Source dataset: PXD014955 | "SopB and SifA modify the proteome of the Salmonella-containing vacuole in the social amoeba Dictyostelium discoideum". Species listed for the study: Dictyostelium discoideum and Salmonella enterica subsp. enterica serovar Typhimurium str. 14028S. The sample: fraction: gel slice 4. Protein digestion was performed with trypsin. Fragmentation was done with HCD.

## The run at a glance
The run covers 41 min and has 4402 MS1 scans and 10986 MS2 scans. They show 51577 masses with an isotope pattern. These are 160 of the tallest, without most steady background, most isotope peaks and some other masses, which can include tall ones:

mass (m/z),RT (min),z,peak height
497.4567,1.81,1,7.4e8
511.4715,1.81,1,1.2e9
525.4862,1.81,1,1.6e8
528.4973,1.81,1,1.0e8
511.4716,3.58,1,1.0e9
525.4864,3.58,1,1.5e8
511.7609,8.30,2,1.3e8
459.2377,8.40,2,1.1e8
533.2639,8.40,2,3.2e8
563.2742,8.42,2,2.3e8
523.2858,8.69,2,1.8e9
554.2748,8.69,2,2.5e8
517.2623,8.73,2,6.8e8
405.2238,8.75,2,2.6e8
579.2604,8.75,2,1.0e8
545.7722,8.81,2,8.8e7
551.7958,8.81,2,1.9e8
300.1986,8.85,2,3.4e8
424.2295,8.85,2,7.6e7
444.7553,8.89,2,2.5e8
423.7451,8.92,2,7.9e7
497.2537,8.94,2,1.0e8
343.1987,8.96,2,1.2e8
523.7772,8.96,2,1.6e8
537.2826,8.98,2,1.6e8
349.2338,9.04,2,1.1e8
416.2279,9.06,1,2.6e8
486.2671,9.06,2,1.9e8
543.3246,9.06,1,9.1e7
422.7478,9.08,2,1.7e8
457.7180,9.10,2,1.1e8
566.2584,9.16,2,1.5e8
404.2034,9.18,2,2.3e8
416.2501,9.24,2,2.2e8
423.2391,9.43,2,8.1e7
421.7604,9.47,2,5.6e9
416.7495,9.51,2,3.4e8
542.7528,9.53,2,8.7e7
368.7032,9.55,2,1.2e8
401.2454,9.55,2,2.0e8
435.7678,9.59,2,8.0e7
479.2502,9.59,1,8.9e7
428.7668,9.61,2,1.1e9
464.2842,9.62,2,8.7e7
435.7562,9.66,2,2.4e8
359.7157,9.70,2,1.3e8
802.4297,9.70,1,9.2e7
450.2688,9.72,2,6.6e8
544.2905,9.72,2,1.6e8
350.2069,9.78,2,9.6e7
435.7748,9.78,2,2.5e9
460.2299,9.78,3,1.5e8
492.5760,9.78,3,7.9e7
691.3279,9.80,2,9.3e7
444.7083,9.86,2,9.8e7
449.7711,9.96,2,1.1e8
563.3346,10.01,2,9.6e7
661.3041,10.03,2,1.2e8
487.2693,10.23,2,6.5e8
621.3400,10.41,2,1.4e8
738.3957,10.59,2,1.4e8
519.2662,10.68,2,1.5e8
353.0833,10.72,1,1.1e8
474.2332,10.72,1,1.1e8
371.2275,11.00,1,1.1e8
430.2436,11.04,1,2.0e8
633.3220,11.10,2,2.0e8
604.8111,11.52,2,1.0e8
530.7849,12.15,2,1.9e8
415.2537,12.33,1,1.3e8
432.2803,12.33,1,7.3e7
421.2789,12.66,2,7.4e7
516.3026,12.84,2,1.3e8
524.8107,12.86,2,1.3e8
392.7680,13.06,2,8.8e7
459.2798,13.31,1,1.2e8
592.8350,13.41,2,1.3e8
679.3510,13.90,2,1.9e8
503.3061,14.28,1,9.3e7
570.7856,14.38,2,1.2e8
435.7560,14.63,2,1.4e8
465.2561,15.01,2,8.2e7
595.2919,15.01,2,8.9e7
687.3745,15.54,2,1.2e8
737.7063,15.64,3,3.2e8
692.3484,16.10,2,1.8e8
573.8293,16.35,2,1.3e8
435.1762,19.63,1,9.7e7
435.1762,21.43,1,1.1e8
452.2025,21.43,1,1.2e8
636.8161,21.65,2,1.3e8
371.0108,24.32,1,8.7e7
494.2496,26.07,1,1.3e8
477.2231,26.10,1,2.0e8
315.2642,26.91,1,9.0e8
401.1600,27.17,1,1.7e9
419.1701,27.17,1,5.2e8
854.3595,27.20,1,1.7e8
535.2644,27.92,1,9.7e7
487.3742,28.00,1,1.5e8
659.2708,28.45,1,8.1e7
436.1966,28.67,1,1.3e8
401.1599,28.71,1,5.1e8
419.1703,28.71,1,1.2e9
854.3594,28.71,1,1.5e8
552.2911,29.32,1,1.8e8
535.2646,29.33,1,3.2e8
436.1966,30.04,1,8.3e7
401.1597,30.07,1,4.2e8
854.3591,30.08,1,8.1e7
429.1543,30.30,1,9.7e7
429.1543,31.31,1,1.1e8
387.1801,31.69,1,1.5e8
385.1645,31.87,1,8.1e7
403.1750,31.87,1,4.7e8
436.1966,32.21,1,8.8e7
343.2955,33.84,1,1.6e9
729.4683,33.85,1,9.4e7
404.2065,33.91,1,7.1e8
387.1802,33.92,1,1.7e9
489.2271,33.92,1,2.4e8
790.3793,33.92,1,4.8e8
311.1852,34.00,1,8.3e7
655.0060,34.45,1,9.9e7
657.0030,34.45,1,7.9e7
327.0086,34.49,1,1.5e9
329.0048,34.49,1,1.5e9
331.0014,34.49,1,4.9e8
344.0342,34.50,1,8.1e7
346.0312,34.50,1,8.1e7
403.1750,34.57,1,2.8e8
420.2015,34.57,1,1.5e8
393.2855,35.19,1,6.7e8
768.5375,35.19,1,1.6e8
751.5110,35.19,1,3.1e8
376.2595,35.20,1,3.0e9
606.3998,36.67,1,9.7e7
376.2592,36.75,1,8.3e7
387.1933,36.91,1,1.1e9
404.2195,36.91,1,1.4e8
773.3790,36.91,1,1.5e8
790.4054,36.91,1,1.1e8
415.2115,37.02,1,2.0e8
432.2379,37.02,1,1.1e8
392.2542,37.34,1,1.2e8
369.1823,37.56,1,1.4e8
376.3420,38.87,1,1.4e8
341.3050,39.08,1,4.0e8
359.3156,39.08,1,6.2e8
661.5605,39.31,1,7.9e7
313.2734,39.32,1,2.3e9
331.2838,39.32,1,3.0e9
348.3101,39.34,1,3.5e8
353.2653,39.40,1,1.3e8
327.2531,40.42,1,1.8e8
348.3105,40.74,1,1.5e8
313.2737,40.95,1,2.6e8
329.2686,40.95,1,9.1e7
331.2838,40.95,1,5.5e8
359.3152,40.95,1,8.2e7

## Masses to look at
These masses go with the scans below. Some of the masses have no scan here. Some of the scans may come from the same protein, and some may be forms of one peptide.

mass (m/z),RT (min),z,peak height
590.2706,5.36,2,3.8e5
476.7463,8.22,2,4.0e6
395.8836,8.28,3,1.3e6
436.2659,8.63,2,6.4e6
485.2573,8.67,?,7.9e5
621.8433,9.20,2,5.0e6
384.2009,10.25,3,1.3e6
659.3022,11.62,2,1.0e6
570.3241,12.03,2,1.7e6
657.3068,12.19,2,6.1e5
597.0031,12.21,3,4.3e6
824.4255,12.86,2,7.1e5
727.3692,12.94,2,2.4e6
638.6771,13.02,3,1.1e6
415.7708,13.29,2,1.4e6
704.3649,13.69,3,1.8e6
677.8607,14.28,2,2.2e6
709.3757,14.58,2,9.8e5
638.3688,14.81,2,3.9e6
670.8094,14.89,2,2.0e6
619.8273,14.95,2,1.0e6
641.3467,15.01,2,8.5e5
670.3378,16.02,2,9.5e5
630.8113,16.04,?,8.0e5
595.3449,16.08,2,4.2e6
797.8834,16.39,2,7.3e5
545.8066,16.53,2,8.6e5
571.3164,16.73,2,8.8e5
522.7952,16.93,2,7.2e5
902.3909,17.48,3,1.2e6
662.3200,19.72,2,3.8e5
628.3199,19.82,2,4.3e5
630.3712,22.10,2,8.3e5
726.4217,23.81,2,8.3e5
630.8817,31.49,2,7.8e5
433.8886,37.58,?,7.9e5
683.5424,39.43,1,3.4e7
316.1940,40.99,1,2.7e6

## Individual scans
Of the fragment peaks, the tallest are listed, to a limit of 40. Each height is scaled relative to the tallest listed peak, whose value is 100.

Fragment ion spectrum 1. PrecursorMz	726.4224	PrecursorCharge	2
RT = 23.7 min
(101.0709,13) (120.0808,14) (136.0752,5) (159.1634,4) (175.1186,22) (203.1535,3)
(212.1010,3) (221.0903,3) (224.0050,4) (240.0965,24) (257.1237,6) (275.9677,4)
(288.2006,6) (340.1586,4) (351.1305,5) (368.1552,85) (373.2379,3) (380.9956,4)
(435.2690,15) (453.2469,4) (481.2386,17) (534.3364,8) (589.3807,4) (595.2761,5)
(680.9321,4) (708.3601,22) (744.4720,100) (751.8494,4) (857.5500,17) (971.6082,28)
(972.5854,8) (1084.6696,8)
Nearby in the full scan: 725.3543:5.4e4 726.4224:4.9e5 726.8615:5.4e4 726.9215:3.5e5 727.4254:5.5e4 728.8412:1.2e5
Plausible peptides:
1. (pyro)-QQQLNIPIVFIR (99%)
Annotated peaks:
y1	175.1186
y2	288.2006
y3	435.2690
y4	534.3364
y6	744.4720
y7	857.5500
y8	971.6082
y9	1084.6696
b2	240.0965
b3	368.1552
b4	481.2386
b5	595.2761
b6	708.3601
b3-NH3	351.1305
a2	212.1010
a3	340.1586
internal QQ	257.1237
immonium Q	101.0709
immonium F	120.0808

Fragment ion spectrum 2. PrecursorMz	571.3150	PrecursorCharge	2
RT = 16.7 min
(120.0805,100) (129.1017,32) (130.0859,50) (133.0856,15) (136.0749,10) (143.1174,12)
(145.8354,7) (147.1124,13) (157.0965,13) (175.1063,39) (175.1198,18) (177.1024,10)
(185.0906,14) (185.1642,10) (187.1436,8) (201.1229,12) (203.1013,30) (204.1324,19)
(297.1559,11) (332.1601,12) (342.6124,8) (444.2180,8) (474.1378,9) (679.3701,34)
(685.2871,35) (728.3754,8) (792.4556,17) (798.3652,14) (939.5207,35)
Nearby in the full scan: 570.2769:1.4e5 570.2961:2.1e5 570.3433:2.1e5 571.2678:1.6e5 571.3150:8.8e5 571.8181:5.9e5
Plausible peptides:
1. TTFLNTFIGK (90%)
Annotated peaks:
y1	147.1124
y2	204.1324
y6	679.3701
y7	792.4556
y8	939.5207
b2	203.1013
y1-H2O	129.1017
y1-NH3	130.0859
b2-H2O	185.0906
b3-H2O	332.1601
a2	175.1063
immonium F	120.0805

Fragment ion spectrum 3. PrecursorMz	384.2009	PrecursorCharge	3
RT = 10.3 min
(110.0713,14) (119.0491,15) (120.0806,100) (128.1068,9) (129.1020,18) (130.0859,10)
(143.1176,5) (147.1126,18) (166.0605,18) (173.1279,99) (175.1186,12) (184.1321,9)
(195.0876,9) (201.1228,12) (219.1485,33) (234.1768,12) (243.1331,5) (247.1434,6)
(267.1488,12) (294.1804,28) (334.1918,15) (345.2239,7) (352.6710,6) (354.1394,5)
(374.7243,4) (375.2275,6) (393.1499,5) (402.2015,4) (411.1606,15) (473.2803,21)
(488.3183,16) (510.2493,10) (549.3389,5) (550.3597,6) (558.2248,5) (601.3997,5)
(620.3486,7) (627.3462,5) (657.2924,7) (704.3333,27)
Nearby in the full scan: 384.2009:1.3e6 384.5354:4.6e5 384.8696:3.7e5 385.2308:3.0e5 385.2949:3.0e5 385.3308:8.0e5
Plausible peptides:
1. SLFVGHTDFK (99%)
Annotated peaks:
y1	147.1126
y2	294.1804
y4	510.2493
y6	704.3333
y6++	352.6710
y7++	402.2015
b2	201.1228
y1-H2O	129.1020
y1-NH3	130.0859
a2	173.1279
internal GH	195.0876
internal FV-CO	219.1485
internal FV	247.1434
internal HTD	354.1394
internal GHTD	411.1606
immonium H	110.0713
immonium F	120.0806

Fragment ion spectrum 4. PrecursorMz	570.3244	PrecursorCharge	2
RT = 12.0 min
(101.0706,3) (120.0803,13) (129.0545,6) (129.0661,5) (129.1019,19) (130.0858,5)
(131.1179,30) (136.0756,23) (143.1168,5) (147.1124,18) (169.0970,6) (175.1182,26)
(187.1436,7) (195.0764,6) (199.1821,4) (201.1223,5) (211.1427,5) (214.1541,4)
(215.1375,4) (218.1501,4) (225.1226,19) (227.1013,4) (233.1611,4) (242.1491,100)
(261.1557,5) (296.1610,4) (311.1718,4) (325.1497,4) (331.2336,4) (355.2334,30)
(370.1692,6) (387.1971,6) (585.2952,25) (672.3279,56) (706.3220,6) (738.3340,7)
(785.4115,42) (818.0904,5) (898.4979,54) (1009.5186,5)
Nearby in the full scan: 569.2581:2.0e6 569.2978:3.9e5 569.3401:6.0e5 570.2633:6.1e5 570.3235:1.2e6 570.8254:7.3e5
Plausible peptides:
1. LQLISPTPDR (99%)
Annotated peaks:
y1	175.1182
y3	387.1971
y5	585.2952
y6	672.3279
y7	785.4115
y8	898.4979
b2	242.1491
b3	355.2334
y3-NH3	370.1692
y9-NH3	1009.5186
b2-NH3	225.1226
a2	214.1541
internal IS	201.1223
internal PTP	296.1610
immonium Q	101.0706

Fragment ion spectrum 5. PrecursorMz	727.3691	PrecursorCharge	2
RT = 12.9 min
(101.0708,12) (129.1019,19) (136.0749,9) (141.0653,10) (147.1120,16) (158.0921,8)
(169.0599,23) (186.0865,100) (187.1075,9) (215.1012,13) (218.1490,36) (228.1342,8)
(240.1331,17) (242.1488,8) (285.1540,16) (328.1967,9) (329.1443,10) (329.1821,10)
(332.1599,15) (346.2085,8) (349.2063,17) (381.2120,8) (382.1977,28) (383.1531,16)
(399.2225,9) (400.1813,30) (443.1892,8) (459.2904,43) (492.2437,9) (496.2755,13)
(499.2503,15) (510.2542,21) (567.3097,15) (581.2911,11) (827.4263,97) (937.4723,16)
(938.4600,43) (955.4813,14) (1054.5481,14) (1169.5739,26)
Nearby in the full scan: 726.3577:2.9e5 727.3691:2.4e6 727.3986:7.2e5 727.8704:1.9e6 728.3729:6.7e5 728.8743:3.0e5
Plausible peptides:
1. ANVDVQPYAFTTK (99%)
Annotated peaks:
y1	147.1120
y3	349.2063
y4	496.2755
y5	567.3097
y7	827.4263
y8	955.4813
y9	1054.5481
y10	1169.5739
b2	186.0865
b3	285.1540
b4	400.1813
b5	499.2503
y1-H2O	129.1019
y8-H2O	937.4723
y8-NH3	938.4600
b2-NH3	169.0599
b4-NH3	383.1531
a2	158.0921
internal VD-CO	187.1075
internal VD	215.1012
internal VQ	228.1342
internal NVD	329.1443
internal PYA	332.1599
immonium Q	101.0708
immonium Y	136.0749

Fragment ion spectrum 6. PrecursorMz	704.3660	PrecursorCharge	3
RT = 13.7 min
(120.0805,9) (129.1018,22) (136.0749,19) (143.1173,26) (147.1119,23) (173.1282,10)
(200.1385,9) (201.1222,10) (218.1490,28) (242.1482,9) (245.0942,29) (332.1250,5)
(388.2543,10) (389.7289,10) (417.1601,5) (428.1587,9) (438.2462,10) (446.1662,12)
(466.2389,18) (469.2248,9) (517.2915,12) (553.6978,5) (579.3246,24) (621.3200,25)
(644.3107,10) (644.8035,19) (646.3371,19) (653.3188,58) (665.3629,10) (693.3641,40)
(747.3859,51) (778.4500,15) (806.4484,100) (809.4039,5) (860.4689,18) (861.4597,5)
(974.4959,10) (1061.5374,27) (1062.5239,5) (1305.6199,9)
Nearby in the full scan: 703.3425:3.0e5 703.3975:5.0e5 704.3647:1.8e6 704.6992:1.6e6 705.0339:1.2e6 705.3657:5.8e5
Plausible peptides:
1. GGIGGTHLIPM(ox)SNLTEEGIAK (99%)
Annotated peaks:
y1	147.1119
y2	218.1490
y4	388.2543
y5	517.2915
y6	646.3371
y7	747.3859
y8	860.4689
y10	1061.5374
y12	1305.6199
y12++	653.3188
b8	693.3641
b9	806.4484
y1-H2O	129.1018
y2-NH3	201.1222
y12-CH4SO++	621.3200
y12-H2O++	644.3107
y12-NH3++	644.8035
a3	200.1385
a9	778.4500
internal GIA	242.1482
internal PM(ox)	245.0942
internal PM(ox)S	332.1250
internal TEEG	417.1601
internal PM(ox)SN	446.1662

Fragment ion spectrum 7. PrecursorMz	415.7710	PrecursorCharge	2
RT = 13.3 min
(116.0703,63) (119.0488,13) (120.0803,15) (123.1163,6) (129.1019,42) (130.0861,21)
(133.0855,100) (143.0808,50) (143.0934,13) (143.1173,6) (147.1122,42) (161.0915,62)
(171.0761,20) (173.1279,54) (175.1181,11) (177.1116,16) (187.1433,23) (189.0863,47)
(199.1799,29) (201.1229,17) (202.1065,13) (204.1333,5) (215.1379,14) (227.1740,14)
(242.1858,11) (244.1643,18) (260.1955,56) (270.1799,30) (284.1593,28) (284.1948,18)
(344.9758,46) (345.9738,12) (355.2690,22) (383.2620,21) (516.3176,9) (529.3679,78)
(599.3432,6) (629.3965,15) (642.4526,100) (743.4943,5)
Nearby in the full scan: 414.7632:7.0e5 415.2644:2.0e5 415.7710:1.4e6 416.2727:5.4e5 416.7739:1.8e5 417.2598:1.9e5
Plausible peptides:
1. STLLGVLK (90%)
Annotated peaks:
y1	147.1122
y2	260.1955
y5	529.3679
y6	642.4526
y7	743.4943
b2	189.0863
y1-H2O	129.1019
y1-NH3	130.0861
y2-H2O	242.1858
b2-H2O	171.0761
b3-H2O	284.1593
a2	161.0915
internal LGV	270.1799
internal LLG	284.1948
internal LLGV	383.2620

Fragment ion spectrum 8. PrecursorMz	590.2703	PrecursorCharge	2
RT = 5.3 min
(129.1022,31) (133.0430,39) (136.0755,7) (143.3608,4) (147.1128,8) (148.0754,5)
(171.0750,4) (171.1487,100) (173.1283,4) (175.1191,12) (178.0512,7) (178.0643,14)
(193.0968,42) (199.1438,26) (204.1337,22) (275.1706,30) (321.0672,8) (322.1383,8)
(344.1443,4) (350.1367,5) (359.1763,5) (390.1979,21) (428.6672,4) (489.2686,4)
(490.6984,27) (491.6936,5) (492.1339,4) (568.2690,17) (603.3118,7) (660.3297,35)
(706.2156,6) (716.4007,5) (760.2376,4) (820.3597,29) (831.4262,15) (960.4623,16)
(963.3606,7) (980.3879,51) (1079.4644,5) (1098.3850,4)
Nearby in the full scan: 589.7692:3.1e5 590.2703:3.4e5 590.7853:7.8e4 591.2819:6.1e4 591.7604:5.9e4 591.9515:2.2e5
Plausible peptides:
1. VVC(cam)C(cam)GNVDAGK selected as M+1 (99%)
Annotated peaks:
y1	147.1128
y2	204.1337
y3	275.1706
y4	390.1979
y5	489.2686
y6	603.3118
y7	660.3297
y8	820.3597
y9	980.3879
y9++	490.6984
y10	1079.4644
b2	199.1438
b3	359.1763
y1-H2O	129.1022
y9-NH3	963.3606
a2	171.1487
internal C(cam)C(cam)	321.0672
internal C(cam)C(cam)GN	492.1339
immonium C(cam)	133.0430

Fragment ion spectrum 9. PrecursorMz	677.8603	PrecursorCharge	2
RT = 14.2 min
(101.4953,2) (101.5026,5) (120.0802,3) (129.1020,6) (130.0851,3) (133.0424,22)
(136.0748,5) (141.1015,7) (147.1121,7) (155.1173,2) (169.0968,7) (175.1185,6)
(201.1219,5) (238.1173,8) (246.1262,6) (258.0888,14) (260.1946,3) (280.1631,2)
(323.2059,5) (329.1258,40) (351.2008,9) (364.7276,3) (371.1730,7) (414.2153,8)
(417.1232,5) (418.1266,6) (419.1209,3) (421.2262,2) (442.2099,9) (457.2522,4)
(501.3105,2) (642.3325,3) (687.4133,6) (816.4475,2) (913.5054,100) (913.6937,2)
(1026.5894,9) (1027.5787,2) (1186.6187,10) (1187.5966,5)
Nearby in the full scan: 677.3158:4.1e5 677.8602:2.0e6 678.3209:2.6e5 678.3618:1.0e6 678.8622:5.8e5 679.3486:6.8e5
Plausible peptides:
1. APC(cam)IPESVIAAAR (99%)
Annotated peaks:
y1	175.1185
y5	501.3105
y7	687.4133
y8	816.4475
y9	913.5054
y9++	457.2522
y10	1026.5894
y11	1186.6187
y12++	642.3325
b2	169.0968
b3	329.1258
b4	442.2099
a2	141.1015
a4	414.2153
internal PC(cam)	258.0888
internal PC(cam)I	371.1730
immonium C(cam)	133.0424

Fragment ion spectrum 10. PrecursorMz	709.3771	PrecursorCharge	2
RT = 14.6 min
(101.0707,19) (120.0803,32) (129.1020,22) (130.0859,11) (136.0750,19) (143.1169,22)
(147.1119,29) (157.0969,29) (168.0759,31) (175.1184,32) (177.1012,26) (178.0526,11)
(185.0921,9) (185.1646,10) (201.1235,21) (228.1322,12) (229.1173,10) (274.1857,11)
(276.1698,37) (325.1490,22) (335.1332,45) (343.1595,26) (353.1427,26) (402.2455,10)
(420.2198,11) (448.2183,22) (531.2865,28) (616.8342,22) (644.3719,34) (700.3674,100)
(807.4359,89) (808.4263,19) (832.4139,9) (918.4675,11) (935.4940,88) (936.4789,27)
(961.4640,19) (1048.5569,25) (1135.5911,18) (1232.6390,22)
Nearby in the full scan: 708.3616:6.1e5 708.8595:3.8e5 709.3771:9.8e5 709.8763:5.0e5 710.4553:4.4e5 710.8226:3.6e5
Plausible peptides:
1. QGPSLQYLEQVR (99%)
Annotated peaks:
y1	175.1184
y2	274.1857
y3	402.2455
y4	531.2865
y5	644.3719
y6	807.4359
y7	935.4940
y10++	616.8342
y7-NH3	918.4675
b2-H2O	168.0759
b4-NH3	353.1427
a1	101.0707
p-H2O++	700.3674
internal PS-CO	157.0969
internal PS	185.0921
internal SL	201.1235
internal QV	228.1322
immonium Y	136.0750

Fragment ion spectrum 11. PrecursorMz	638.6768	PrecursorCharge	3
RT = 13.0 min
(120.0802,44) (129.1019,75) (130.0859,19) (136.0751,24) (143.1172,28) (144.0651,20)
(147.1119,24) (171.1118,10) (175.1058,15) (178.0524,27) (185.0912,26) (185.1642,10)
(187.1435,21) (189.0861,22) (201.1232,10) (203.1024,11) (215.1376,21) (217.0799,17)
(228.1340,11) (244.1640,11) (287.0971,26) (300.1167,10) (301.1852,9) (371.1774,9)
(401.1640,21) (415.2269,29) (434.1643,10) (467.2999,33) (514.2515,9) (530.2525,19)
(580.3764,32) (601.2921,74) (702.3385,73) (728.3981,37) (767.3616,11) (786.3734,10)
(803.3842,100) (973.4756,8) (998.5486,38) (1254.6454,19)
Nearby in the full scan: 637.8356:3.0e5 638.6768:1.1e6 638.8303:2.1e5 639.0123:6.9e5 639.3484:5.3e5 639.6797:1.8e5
Plausible peptides:
1. DTTTLKPLAGITTADNGPK (99%)
Annotated peaks:
y1	147.1119
y2	244.1640
y3	301.1852
y4	415.2269
y5	530.2525
y6	601.2921
y7	702.3385
y8	803.3842
y13	1254.6454
b2	217.0799
b10	998.5486
y1-H2O	129.1019
y1-NH3	130.0859
b3-H2O	300.1167
b4-H2O	401.1640
b5-H2O	514.2515
a2	189.0861
internal GI-CO	143.1172
internal GI	171.1118
internal TT-CO	175.1058
internal TT-H2O	185.0912
internal TL-CO	187.1435
internal TT	203.1024
internal TL	215.1376
internal DNG	287.0971

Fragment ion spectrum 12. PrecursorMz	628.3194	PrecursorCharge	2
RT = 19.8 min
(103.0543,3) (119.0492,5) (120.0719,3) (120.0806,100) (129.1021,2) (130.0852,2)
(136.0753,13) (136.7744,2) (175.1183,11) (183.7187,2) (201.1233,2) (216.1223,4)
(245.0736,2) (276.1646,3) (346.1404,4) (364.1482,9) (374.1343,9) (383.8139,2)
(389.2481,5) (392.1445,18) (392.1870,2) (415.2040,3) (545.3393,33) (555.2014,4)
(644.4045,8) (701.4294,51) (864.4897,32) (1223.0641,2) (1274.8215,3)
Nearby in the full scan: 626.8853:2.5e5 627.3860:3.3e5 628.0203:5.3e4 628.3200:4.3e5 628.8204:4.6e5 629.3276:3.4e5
Plausible peptides: unidentified

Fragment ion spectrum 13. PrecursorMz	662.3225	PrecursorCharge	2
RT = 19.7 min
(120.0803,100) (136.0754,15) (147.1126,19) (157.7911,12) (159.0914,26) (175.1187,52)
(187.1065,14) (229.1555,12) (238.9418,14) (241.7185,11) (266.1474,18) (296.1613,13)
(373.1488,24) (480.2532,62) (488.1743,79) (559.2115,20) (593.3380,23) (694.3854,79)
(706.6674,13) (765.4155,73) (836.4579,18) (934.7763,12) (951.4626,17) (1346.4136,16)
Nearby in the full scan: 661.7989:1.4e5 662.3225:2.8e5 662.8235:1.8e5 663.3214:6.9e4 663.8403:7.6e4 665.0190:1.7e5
Plausible peptides:
1. (pyro)-QNFDAATLSAFR (99%)
Annotated peaks:
y1	175.1187
y4	480.2532
y5	593.3380
y6	694.3854
y7	765.4155
y8	836.4579
b3	373.1488
b4	488.1743
b5	559.2115
immonium F	120.0803

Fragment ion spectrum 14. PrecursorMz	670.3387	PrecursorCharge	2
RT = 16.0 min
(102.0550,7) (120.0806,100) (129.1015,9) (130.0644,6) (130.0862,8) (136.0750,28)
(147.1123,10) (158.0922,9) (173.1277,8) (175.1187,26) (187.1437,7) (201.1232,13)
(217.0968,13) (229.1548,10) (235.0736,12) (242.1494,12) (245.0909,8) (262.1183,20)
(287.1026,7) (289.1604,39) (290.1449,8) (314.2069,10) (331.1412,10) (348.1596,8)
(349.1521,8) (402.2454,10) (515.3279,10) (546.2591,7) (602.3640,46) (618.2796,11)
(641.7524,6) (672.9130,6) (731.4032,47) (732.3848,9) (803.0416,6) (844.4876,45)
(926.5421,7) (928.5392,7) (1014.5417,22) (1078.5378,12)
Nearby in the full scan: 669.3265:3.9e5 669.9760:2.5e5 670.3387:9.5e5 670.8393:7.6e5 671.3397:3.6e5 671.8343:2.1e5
Plausible peptides:
1. FNSM(ox)LESLIGGR (99%)
Annotated peaks:
y1	175.1187
y3	289.1604
y4	402.2454
y5	515.3279
y6	602.3640
y7	731.4032
y8	844.4876
b2	262.1183
b3	349.1521
y1-NH3	158.0922
b2-NH3	245.0909
b3-H2O	331.1412
internal SL-CO	173.1277
internal SL	201.1232
internal SM(ox)	235.0736
internal SLI	314.2069
internal SM(ox)L	348.1596
immonium E	102.0550
immonium F	120.0806

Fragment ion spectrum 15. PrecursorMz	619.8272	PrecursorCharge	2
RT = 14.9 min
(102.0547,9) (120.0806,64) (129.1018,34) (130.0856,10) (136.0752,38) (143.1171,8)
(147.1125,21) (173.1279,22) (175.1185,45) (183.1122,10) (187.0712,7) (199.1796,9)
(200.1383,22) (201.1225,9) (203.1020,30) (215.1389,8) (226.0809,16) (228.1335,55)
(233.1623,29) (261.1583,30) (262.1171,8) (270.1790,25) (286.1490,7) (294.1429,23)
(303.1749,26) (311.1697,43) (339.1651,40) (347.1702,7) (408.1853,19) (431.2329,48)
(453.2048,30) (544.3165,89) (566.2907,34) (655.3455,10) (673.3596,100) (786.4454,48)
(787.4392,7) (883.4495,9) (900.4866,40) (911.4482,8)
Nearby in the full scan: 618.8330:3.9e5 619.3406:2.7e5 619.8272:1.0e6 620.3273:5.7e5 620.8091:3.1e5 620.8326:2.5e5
Plausible peptides:
1. (pyro)-QNINLELQQR (99%)
Annotated peaks:
y1	175.1185
y2	303.1749
y3	431.2329
y4	544.3165
y5	673.3596
y6	786.4454
y7	900.4866
b2	226.0809
b3	339.1651
b4	453.2048
b5	566.2907
y2-NH3	286.1490
y5-H2O	655.3455
y7-NH3	883.4495
a3	311.1697
internal NI-CO	200.1383
internal NI	228.1335
immonium E	102.0547

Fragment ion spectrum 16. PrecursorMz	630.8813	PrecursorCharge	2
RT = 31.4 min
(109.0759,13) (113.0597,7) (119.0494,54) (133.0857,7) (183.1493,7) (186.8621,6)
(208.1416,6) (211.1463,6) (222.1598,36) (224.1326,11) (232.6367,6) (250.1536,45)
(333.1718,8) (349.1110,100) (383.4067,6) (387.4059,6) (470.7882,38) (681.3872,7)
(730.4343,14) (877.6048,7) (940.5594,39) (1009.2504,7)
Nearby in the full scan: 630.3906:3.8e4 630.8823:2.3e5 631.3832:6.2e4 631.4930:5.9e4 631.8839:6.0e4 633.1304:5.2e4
Plausible peptides: unknown

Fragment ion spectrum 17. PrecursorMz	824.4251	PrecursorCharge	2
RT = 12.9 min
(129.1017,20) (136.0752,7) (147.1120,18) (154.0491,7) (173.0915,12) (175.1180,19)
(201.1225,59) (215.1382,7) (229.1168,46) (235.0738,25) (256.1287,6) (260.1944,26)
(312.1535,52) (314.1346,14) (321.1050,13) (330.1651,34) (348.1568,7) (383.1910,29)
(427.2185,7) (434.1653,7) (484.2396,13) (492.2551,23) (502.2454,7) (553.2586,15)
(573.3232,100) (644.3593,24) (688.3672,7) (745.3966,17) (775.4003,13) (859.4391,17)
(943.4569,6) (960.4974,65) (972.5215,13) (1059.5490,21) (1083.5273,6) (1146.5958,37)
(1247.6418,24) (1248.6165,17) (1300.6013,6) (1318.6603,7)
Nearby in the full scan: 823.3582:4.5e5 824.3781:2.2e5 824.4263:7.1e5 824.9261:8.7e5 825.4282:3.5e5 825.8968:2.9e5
Plausible peptides:
1. DLTATSVTNTAPTDIK (99%)
Annotated peaks:
y1	147.1120
y2	260.1944
y5	573.3232
y6	644.3593
y7	745.3966
y8	859.4391
y9	960.4974
y10	1059.5490
y11	1146.5958
y12	1247.6418
y13	1318.6603
b2	229.1168
b3	330.1651
b5	502.2454
y1-H2O	129.1017
y9-NH3	943.4569
b3-H2O	312.1535
b4-H2O	383.1910
b5-H2O	484.2396
a2	201.1225
internal TA	173.0915
internal LT	215.1382
internal PTD	314.1346
internal PTDI	427.2185

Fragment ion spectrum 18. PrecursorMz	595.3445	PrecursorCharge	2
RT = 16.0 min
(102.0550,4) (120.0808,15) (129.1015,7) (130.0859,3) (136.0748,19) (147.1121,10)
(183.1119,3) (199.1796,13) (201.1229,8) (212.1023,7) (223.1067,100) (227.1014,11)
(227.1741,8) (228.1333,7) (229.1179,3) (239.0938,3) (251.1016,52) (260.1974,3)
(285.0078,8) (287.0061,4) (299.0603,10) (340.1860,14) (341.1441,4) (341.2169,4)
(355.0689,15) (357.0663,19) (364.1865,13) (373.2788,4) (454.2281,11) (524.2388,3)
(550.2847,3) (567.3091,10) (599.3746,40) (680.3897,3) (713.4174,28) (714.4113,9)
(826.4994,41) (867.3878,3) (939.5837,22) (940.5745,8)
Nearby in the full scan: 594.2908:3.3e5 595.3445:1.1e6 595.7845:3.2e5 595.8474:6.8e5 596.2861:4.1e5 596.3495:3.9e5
Plausible peptides:
1. SYILNPEILK (99%)
Annotated peaks:
y1	147.1121
y2	260.1974
y3	373.2788
y5	599.3746
y6	713.4174
y7	826.4994
y8	939.5837
b2	251.1016
b3	364.1865
y1-H2O	129.1015
y1-NH3	130.0859
a2	223.1067
internal IL-CO	199.1796
internal NP	212.1023
internal PE	227.1014
internal IL	227.1741
internal LN	228.1333
internal PEI	340.1860
internal NPE	341.1441
internal ILN	341.2169
internal LNPE	454.2281
immonium E	102.0550
immonium Y	136.0748

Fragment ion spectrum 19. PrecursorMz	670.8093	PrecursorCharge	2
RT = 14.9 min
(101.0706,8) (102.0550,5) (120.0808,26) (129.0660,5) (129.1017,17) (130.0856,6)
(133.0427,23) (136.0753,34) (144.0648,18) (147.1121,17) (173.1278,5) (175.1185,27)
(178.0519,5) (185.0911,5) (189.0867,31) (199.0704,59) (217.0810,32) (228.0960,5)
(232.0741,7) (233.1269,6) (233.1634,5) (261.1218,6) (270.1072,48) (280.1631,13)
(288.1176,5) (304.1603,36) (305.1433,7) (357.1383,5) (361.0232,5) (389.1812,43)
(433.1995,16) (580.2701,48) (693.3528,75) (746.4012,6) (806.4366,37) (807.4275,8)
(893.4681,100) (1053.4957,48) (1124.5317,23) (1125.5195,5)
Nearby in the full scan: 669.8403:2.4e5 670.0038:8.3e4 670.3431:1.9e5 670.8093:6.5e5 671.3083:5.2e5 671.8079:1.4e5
Plausible peptides:
1. DTAC(cam)SILFEER (99%)
Annotated peaks:
y1	175.1185
y2	304.1603
y3	433.1995
y4	580.2701
y5	693.3528
y6	806.4366
y7	893.4681
y8	1053.4957
y9	1124.5317
b2	217.0810
b3	288.1176
b2-H2O	199.0704
b3-H2O	270.1072
a2	189.0867
internal AC(cam)	232.0741
immonium E	102.0550
immonium F	120.0808
immonium C(cam)	133.0427

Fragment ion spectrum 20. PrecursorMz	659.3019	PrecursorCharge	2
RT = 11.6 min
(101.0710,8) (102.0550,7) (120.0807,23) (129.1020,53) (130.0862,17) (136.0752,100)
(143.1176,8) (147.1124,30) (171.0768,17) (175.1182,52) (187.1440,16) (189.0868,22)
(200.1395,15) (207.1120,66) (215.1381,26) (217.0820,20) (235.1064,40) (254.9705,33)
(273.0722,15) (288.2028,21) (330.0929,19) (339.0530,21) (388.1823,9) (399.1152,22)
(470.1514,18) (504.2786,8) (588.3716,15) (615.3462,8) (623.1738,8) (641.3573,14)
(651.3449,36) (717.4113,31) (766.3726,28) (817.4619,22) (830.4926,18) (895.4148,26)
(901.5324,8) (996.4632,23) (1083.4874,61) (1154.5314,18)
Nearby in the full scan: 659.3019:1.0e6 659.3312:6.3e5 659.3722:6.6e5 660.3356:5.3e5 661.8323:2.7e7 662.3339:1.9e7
Plausible peptides:
1. YASTEDFSEIR (99%)
Annotated peaks:
y1	175.1182
y2	288.2028
y4	504.2786
y5	651.3449
y6	766.3726
y7	895.4148
y8	996.4632
y9	1083.4874
y10	1154.5314
b2	235.1064
a2	207.1120
internal ST-H2O	171.0768
internal ST	189.0868
internal SE	217.0820
immonium E	102.0550
immonium F	120.0807
immonium Y	136.0752

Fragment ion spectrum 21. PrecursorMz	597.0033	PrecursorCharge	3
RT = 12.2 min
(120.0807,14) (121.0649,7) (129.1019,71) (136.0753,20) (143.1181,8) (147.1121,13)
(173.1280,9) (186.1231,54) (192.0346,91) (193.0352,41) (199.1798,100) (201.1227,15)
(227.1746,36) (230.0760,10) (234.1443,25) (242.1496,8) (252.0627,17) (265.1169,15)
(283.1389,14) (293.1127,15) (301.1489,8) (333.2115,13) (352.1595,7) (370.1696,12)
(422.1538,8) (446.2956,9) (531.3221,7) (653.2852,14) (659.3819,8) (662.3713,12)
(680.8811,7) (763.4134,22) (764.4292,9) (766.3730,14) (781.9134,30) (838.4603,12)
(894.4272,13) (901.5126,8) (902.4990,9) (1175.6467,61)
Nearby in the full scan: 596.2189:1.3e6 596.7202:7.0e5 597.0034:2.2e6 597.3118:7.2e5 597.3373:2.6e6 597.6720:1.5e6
Plausible peptides:
1. ILSDGKPTTITSEIVSK (99%)
Annotated peaks:
y1	147.1121
y2	234.1443
y3	333.2115
y4	446.2956
y6	662.3713
y7	763.4134
y11	1175.6467
y13++	680.8811
y15++	781.9134
y16++	838.4603
b2	227.1746
y1-H2O	129.1019
a2	199.1798
internal DGK	301.1489

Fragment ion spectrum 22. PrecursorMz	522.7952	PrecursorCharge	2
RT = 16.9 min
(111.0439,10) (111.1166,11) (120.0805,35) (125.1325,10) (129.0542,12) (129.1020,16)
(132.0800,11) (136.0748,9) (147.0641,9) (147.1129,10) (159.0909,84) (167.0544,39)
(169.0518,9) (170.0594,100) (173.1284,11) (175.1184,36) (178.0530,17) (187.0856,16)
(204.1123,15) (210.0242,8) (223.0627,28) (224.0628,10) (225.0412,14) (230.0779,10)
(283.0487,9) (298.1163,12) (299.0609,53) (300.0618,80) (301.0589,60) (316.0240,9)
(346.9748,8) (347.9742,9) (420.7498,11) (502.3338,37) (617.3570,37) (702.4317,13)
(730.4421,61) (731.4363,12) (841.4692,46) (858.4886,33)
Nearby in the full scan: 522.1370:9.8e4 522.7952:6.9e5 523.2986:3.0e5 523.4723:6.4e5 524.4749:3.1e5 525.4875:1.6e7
Plausible peptides:
1. WQIDTILR (99%)
Annotated peaks:
y1	175.1184
y4	502.3338
y5	617.3570
y6	730.4421
y7	858.4886
y7-NH3	841.4692
y7-H2O++	420.7498
b2-NH3	298.1163
immonium W	159.0909

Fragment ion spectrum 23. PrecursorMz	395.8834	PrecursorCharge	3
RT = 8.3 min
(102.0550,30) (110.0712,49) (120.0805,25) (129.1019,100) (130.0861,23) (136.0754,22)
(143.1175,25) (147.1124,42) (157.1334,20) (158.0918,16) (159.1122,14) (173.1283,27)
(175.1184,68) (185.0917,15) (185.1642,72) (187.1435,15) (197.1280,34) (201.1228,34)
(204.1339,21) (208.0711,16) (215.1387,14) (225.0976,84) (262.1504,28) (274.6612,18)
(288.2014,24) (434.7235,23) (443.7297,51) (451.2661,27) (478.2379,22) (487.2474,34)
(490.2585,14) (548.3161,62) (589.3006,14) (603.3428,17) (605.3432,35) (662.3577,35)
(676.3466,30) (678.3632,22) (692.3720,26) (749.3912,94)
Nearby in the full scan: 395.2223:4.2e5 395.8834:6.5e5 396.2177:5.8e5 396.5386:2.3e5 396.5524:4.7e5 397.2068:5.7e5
Plausible peptides:
1. VISHSNPYIR (99%)
Annotated peaks:
y1	175.1184
y2	288.2014
y3	451.2661
y4	548.3161
y4++	274.6612
y5	662.3577
y6	749.3912
y7++	443.7297
y8++	487.2474
y1-NH3	158.0918
y7-H2O++	434.7235
y8-H2O++	478.2379
a2	185.1642
internal IS-CO	173.1283
internal IS	201.1228
internal SH	225.0976
immonium H	110.0712
immonium Y	136.0754

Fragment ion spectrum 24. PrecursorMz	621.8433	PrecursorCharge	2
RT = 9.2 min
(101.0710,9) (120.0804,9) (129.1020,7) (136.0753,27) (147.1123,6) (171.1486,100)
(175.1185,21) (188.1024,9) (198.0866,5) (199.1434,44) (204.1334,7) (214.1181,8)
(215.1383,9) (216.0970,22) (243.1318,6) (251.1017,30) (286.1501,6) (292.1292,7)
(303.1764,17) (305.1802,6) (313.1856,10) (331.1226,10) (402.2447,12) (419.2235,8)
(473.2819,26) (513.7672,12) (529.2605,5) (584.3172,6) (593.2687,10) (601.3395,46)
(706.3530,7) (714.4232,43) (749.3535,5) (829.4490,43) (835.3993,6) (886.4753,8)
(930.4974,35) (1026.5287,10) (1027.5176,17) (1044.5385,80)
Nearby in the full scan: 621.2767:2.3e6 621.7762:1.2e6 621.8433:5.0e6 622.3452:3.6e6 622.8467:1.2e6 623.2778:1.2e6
Plausible peptides:
1. VVNTDIQAVQR (99%)
Annotated peaks:
y1	175.1185
y2	303.1764
y3	402.2447
y4	473.2819
y5	601.3395
y6	714.4232
y7	829.4490
y8	930.4974
y9	1044.5385
b2	199.1434
b3	313.1856
b5	529.2605
y2-NH3	286.1501
y5-NH3	584.3172
y9-H2O	1026.5287
y9-NH3	1027.5176
y9-H2O++	513.7672
a2	171.1486
internal NT-CO	188.1024
internal NT-H2O	198.0866
internal VN	214.1181
internal NT	216.0970
internal NTD	331.1226
immonium Q	101.0710

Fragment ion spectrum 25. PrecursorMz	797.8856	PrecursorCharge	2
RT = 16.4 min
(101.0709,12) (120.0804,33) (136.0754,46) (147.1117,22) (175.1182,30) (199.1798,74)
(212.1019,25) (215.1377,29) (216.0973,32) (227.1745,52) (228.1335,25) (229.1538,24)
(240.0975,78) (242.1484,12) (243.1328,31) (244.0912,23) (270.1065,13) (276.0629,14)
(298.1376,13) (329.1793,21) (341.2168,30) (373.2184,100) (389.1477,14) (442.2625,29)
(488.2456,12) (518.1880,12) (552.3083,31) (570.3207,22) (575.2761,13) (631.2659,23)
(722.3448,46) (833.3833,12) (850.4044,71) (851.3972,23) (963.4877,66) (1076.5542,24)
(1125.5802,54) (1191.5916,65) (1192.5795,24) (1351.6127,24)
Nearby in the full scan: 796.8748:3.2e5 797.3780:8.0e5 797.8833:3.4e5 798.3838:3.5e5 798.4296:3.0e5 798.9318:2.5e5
Plausible peptides:
1. LEDC(cam)LIQFSDPTR selected as M+1 (98%)
Annotated peaks:
y1	175.1182
y3	373.2184
y4	488.2456
y5	575.2761
y6	722.3448
y7	850.4044
y8	963.4877
y9	1076.5542
y11	1351.6127
b2	243.1328
b4	518.1880
b5	631.2659
y7-NH3	833.3833
a2	215.1377
internal LI-CO	199.1798
internal LI	227.1745
internal IQ	242.1484
internal DC(cam)	276.0629
internal DC(cam)L	389.1477
immonium Q	101.0709
immonium F	120.0804

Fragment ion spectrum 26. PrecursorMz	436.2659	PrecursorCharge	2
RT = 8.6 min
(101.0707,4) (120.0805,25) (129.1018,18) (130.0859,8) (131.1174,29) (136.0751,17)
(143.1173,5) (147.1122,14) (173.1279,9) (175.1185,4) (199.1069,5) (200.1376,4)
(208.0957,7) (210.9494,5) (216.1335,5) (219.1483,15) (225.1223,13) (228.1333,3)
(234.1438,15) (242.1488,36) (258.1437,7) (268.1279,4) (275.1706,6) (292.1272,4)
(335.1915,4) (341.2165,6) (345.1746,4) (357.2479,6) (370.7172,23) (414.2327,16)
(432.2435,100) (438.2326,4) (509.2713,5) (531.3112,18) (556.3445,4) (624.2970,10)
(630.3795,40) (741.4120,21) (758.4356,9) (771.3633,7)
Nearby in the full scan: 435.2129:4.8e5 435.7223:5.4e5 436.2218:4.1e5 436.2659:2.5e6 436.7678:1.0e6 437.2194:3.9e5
Plausible peptides:
1. IQVVPTSK (99%)
Annotated peaks:
y1	147.1122
y2	234.1438
y3	335.1915
y4	432.2435
y5	531.3112
y6	630.3795
y7	758.4356
b2	242.1488
b3	341.2165
y1-H2O	129.1018
y1-NH3	130.0859
y2-H2O	216.1335
y4-H2O	414.2327
y7-NH3	741.4120
y7-H2O++	370.7172
b2-NH3	225.1223
internal PT	199.1069
internal QV-CO	200.1376
internal QV	228.1333
immonium Q	101.0707

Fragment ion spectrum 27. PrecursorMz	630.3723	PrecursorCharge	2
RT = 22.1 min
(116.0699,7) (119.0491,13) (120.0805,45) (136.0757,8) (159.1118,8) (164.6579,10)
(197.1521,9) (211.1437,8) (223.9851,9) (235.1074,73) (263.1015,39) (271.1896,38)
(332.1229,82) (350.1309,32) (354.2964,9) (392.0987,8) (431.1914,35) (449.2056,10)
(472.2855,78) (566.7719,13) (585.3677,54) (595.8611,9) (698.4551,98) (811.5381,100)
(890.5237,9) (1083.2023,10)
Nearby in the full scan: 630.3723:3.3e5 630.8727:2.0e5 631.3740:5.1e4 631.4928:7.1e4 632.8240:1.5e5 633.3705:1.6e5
Plausible peptides:
1. DFSVILLPISR (99%)
Annotated peaks:
y4	472.2855
y5	585.3677
y6	698.4551
y7	811.5381
b2	263.1015
b3	350.1309
b4	449.2056
b3-H2O	332.1229
b4-H2O	431.1914
a2	235.1074
internal LP	211.1437
immonium F	120.0805

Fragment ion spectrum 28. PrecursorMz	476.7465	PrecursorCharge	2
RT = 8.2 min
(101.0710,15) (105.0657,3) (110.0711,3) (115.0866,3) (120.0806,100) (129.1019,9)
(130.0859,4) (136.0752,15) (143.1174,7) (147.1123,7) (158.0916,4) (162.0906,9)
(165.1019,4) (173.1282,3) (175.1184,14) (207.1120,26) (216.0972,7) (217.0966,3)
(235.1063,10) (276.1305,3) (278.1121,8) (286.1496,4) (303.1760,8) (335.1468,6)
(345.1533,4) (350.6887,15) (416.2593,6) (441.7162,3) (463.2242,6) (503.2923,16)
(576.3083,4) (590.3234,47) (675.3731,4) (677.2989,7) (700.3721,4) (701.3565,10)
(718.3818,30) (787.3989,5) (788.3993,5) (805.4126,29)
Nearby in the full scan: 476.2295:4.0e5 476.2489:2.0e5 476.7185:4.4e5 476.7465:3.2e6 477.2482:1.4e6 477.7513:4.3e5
Plausible peptides:
1. FSQSSLQR (99%)
Annotated peaks:
y1	175.1184
y2	303.1760
y3	416.2593
y4	503.2923
y5	590.3234
y6	718.3818
y7	805.4126
b2	235.1063
y1-NH3	158.0916
y2-NH3	286.1496
y6-H2O	700.3721
y6-NH3	701.3565
y6-H2O++	350.6887
y7-H2O	787.3989
b2-H2O	217.0966
b3-H2O	345.1533
a2	207.1120
internal SQ	216.0972
immonium Q	101.0710
immonium F	120.0806

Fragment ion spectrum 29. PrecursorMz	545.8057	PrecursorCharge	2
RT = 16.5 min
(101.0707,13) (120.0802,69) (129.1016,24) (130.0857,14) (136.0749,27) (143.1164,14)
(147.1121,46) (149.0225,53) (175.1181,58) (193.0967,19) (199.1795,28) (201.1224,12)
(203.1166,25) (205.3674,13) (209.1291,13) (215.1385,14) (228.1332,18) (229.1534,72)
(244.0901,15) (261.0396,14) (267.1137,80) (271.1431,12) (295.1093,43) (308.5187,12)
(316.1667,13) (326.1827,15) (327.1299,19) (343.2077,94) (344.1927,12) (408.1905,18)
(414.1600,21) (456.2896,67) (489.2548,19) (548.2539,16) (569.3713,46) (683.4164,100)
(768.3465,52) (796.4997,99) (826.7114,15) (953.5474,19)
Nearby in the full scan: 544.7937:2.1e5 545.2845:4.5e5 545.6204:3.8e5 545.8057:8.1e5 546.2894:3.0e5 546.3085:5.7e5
Plausible peptides:
1. M(ox)FLNLLPAR (99%)
Annotated peaks:
y1	175.1181
y3	343.2077
y4	456.2896
y5	569.3713
y6	683.4164
y7	796.4997
b2	295.1093
b3	408.1905
y3-NH3	326.1827
b3-CH4SO	344.1927
a2	267.1137
internal LN	228.1332
immonium F	120.0802

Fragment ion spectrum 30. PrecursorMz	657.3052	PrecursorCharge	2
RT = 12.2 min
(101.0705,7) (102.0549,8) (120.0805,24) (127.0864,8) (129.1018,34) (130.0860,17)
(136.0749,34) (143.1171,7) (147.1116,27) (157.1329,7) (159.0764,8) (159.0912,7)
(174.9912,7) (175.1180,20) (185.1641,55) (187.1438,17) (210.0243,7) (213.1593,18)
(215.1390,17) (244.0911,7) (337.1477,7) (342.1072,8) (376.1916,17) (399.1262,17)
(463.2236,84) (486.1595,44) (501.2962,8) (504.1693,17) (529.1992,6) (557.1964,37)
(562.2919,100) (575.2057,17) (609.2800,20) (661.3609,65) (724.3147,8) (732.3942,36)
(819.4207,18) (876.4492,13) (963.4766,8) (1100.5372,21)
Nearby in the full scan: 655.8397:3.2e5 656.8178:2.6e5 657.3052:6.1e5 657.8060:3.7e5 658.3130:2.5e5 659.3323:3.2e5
Plausible peptides: not identified

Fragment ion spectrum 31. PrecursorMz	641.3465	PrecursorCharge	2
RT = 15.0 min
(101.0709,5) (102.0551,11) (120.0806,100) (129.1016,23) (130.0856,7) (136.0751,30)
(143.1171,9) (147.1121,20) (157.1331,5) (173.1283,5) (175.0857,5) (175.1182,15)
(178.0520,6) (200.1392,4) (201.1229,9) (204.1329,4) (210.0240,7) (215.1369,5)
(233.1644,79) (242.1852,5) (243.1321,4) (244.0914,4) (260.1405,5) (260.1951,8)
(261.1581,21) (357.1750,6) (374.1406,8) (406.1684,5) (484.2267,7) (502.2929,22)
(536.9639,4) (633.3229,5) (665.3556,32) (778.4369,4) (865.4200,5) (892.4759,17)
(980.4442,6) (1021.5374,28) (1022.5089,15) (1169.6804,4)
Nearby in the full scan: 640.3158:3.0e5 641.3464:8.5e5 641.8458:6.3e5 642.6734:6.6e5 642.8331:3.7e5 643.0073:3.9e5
Plausible peptides:
1. FIENIYNQLK (98%)
Annotated peaks:
y1	147.1121
y2	260.1951
y4	502.2929
y5	665.3556
y6	778.4369
y7	892.4759
y8	1021.5374
b2	261.1581
b8	1022.5089
y1-H2O	129.1016
y1-NH3	130.0856
y2-H2O	242.1852
a2	233.1644
internal IE-CO	215.1369
internal IE	243.1321
internal EN	244.0914
internal IEN	357.1750
internal YNQ	406.1684
immonium Q	101.0709
immonium E	102.0551
immonium F	120.0806
immonium Y	136.0751

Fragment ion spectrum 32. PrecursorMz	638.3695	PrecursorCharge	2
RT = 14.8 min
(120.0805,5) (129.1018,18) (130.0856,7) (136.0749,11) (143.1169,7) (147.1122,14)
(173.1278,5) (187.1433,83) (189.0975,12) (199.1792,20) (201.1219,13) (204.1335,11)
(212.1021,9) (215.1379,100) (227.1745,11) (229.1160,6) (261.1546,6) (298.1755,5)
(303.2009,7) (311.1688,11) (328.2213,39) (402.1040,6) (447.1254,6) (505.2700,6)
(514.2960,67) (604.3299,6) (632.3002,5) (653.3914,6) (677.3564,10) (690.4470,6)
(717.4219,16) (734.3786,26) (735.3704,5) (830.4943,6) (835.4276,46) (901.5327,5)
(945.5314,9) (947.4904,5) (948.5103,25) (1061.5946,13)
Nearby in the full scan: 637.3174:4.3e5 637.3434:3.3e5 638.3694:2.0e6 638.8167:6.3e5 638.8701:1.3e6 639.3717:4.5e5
Plausible peptides:
1. TLLLTGYPNVGK (99%)
Annotated peaks:
y1	147.1122
y2	204.1335
y3	303.2009
y5	514.2960
y6	677.3564
y7	734.3786
y8	835.4276
y9	948.5103
y10	1061.5946
b2	215.1379
b3	328.2213
y1-H2O	129.1018
y1-NH3	130.0856
a2	187.1433
internal LL-CO	199.1792
internal PN	212.1021
internal LL	227.1745
internal PNV	311.1688
immonium Y	136.0749

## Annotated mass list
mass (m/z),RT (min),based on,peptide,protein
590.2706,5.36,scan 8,VVC(cam)C(cam)GNVDAGK selected as M+1,gtpbp1
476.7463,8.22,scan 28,FSQSSLQR,ap1g1
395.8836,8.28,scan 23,VISHSNPYIR,ap1g1
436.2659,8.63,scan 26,IQVVPTSK,nog1
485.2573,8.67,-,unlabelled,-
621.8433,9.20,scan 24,VVNTDIQAVQR,ap1g1
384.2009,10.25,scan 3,SLFVGHTDFK,nog1
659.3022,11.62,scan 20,YASTEDFSEIR,gtpbp1
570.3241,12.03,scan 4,LQLISPTPDR,gtpbp1
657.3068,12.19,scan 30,unlabelled,-
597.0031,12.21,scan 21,ILSDGKPTTITSEIVSK,EGF-like domain-containing protein (Q55FP4)
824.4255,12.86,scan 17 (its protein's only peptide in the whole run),DLTATSVTNTAPTDIK,Transmembrane protein (Q86I62) (rests on one peptide)
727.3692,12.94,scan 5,ANVDVQPYAFTTK,nog1
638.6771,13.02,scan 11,DTTTLKPLAGITTADNGPK,Acyl-coenzyme A oxidase (Q55CT6)
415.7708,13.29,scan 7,STLLGVLK,gtpbp1
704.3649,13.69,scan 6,GGIGGTHLIPM(ox)SNLTEEGIAK,nog1
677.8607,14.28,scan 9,APC(cam)IPESVIAAAR,nog1
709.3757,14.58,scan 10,QGPSLQYLEQVR,nog1
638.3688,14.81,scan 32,TLLLTGYPNVGK,nog1
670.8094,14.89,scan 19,DTAC(cam)SILFEER,nog1
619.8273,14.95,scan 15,(pyro)-QNINLELQQR,ap1g1
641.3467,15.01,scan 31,FIENIYNQLK,gemA
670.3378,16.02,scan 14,FNSM(ox)LESLIGGR,Acyl-coenzyme A oxidase (Q55CT6)
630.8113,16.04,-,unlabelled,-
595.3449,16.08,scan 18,SYILNPEILK,EGF-like domain-containing protein (Q55FP4)
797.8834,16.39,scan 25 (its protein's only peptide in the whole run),LEDC(cam)LIQFSDPTR selected as M+1,Pesticidal crystal protein N-terminal domain-containing protein (Q55BT7) (rests on one peptide)
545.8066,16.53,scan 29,M(ox)FLNLLPAR,gtpbp1
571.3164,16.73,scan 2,TTFLNTFIGK,gemA
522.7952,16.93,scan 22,WQIDTILR,ap1g1
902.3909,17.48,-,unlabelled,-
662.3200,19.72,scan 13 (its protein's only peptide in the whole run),(pyro)-QNFDAATLSAFR,shkC (rests on one peptide)
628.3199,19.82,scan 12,unlabelled,-
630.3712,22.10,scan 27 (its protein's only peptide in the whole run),DFSVILLPISR,Pesticidal crystal protein N-terminal domain-containing protein (Q55BT7) (rests on one peptide)
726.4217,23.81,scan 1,(pyro)-QQQLNIPIVFIR,gemA
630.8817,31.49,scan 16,unlabelled,-
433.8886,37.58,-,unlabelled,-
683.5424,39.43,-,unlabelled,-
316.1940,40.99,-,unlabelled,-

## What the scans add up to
- Scans 1, 2 and 31: 3 peptides of Probable mitochondrial Rho GTPase gemA (gemA, Q55G45). These scans cover residues 436-445 and 508-529 of its 658 residues.
- Scans 3, 5, 6, 9, 10, 19, 26 and 32: 8 peptides of Probable nucleolar GTP-binding protein 1 (nog1, Q54N72). These scans cover residues 9-16, 144-155, 170-181, 191-213, 316-336, 339-349 and 380-392 of its 674 residues.
- Scans 4, 7, 8, 20 and 29: 5 peptides of GTP-binding protein 1 (gtpbp1, Q54D77). These scans cover residues 116-125, 204-233 and 430-438 of its 677 residues.
- Scans 11 and 14: 2 peptides of Acyl-coenzyme A oxidase (DDB_G0270990, Q55CT6). These scans cover residues 266-284 and 331-342 of its 692 residues.
- Scans 15, 22, 23, 24 and 28: 5 peptides of AP-1 complex subunit gamma (ap1g1, Q8I8U2). These scans cover residues 143-152, 333-343, 415-422, 540-547 and 557-566 of its 895 residues.
- Scans 18 and 21: 2 peptides of EGF-like domain-containing protein (DDB_G0268420, Q55FP4). These scans cover residues 750-759 and 985-1001 of its 1076 residues.
- Scans 25 and 27: 2 peptides of Pesticidal crystal protein N-terminal domain-containing protein (DDB_G0270366, Q55BT7). These scans cover residues 155-167 and 491-501 of its 515 residues.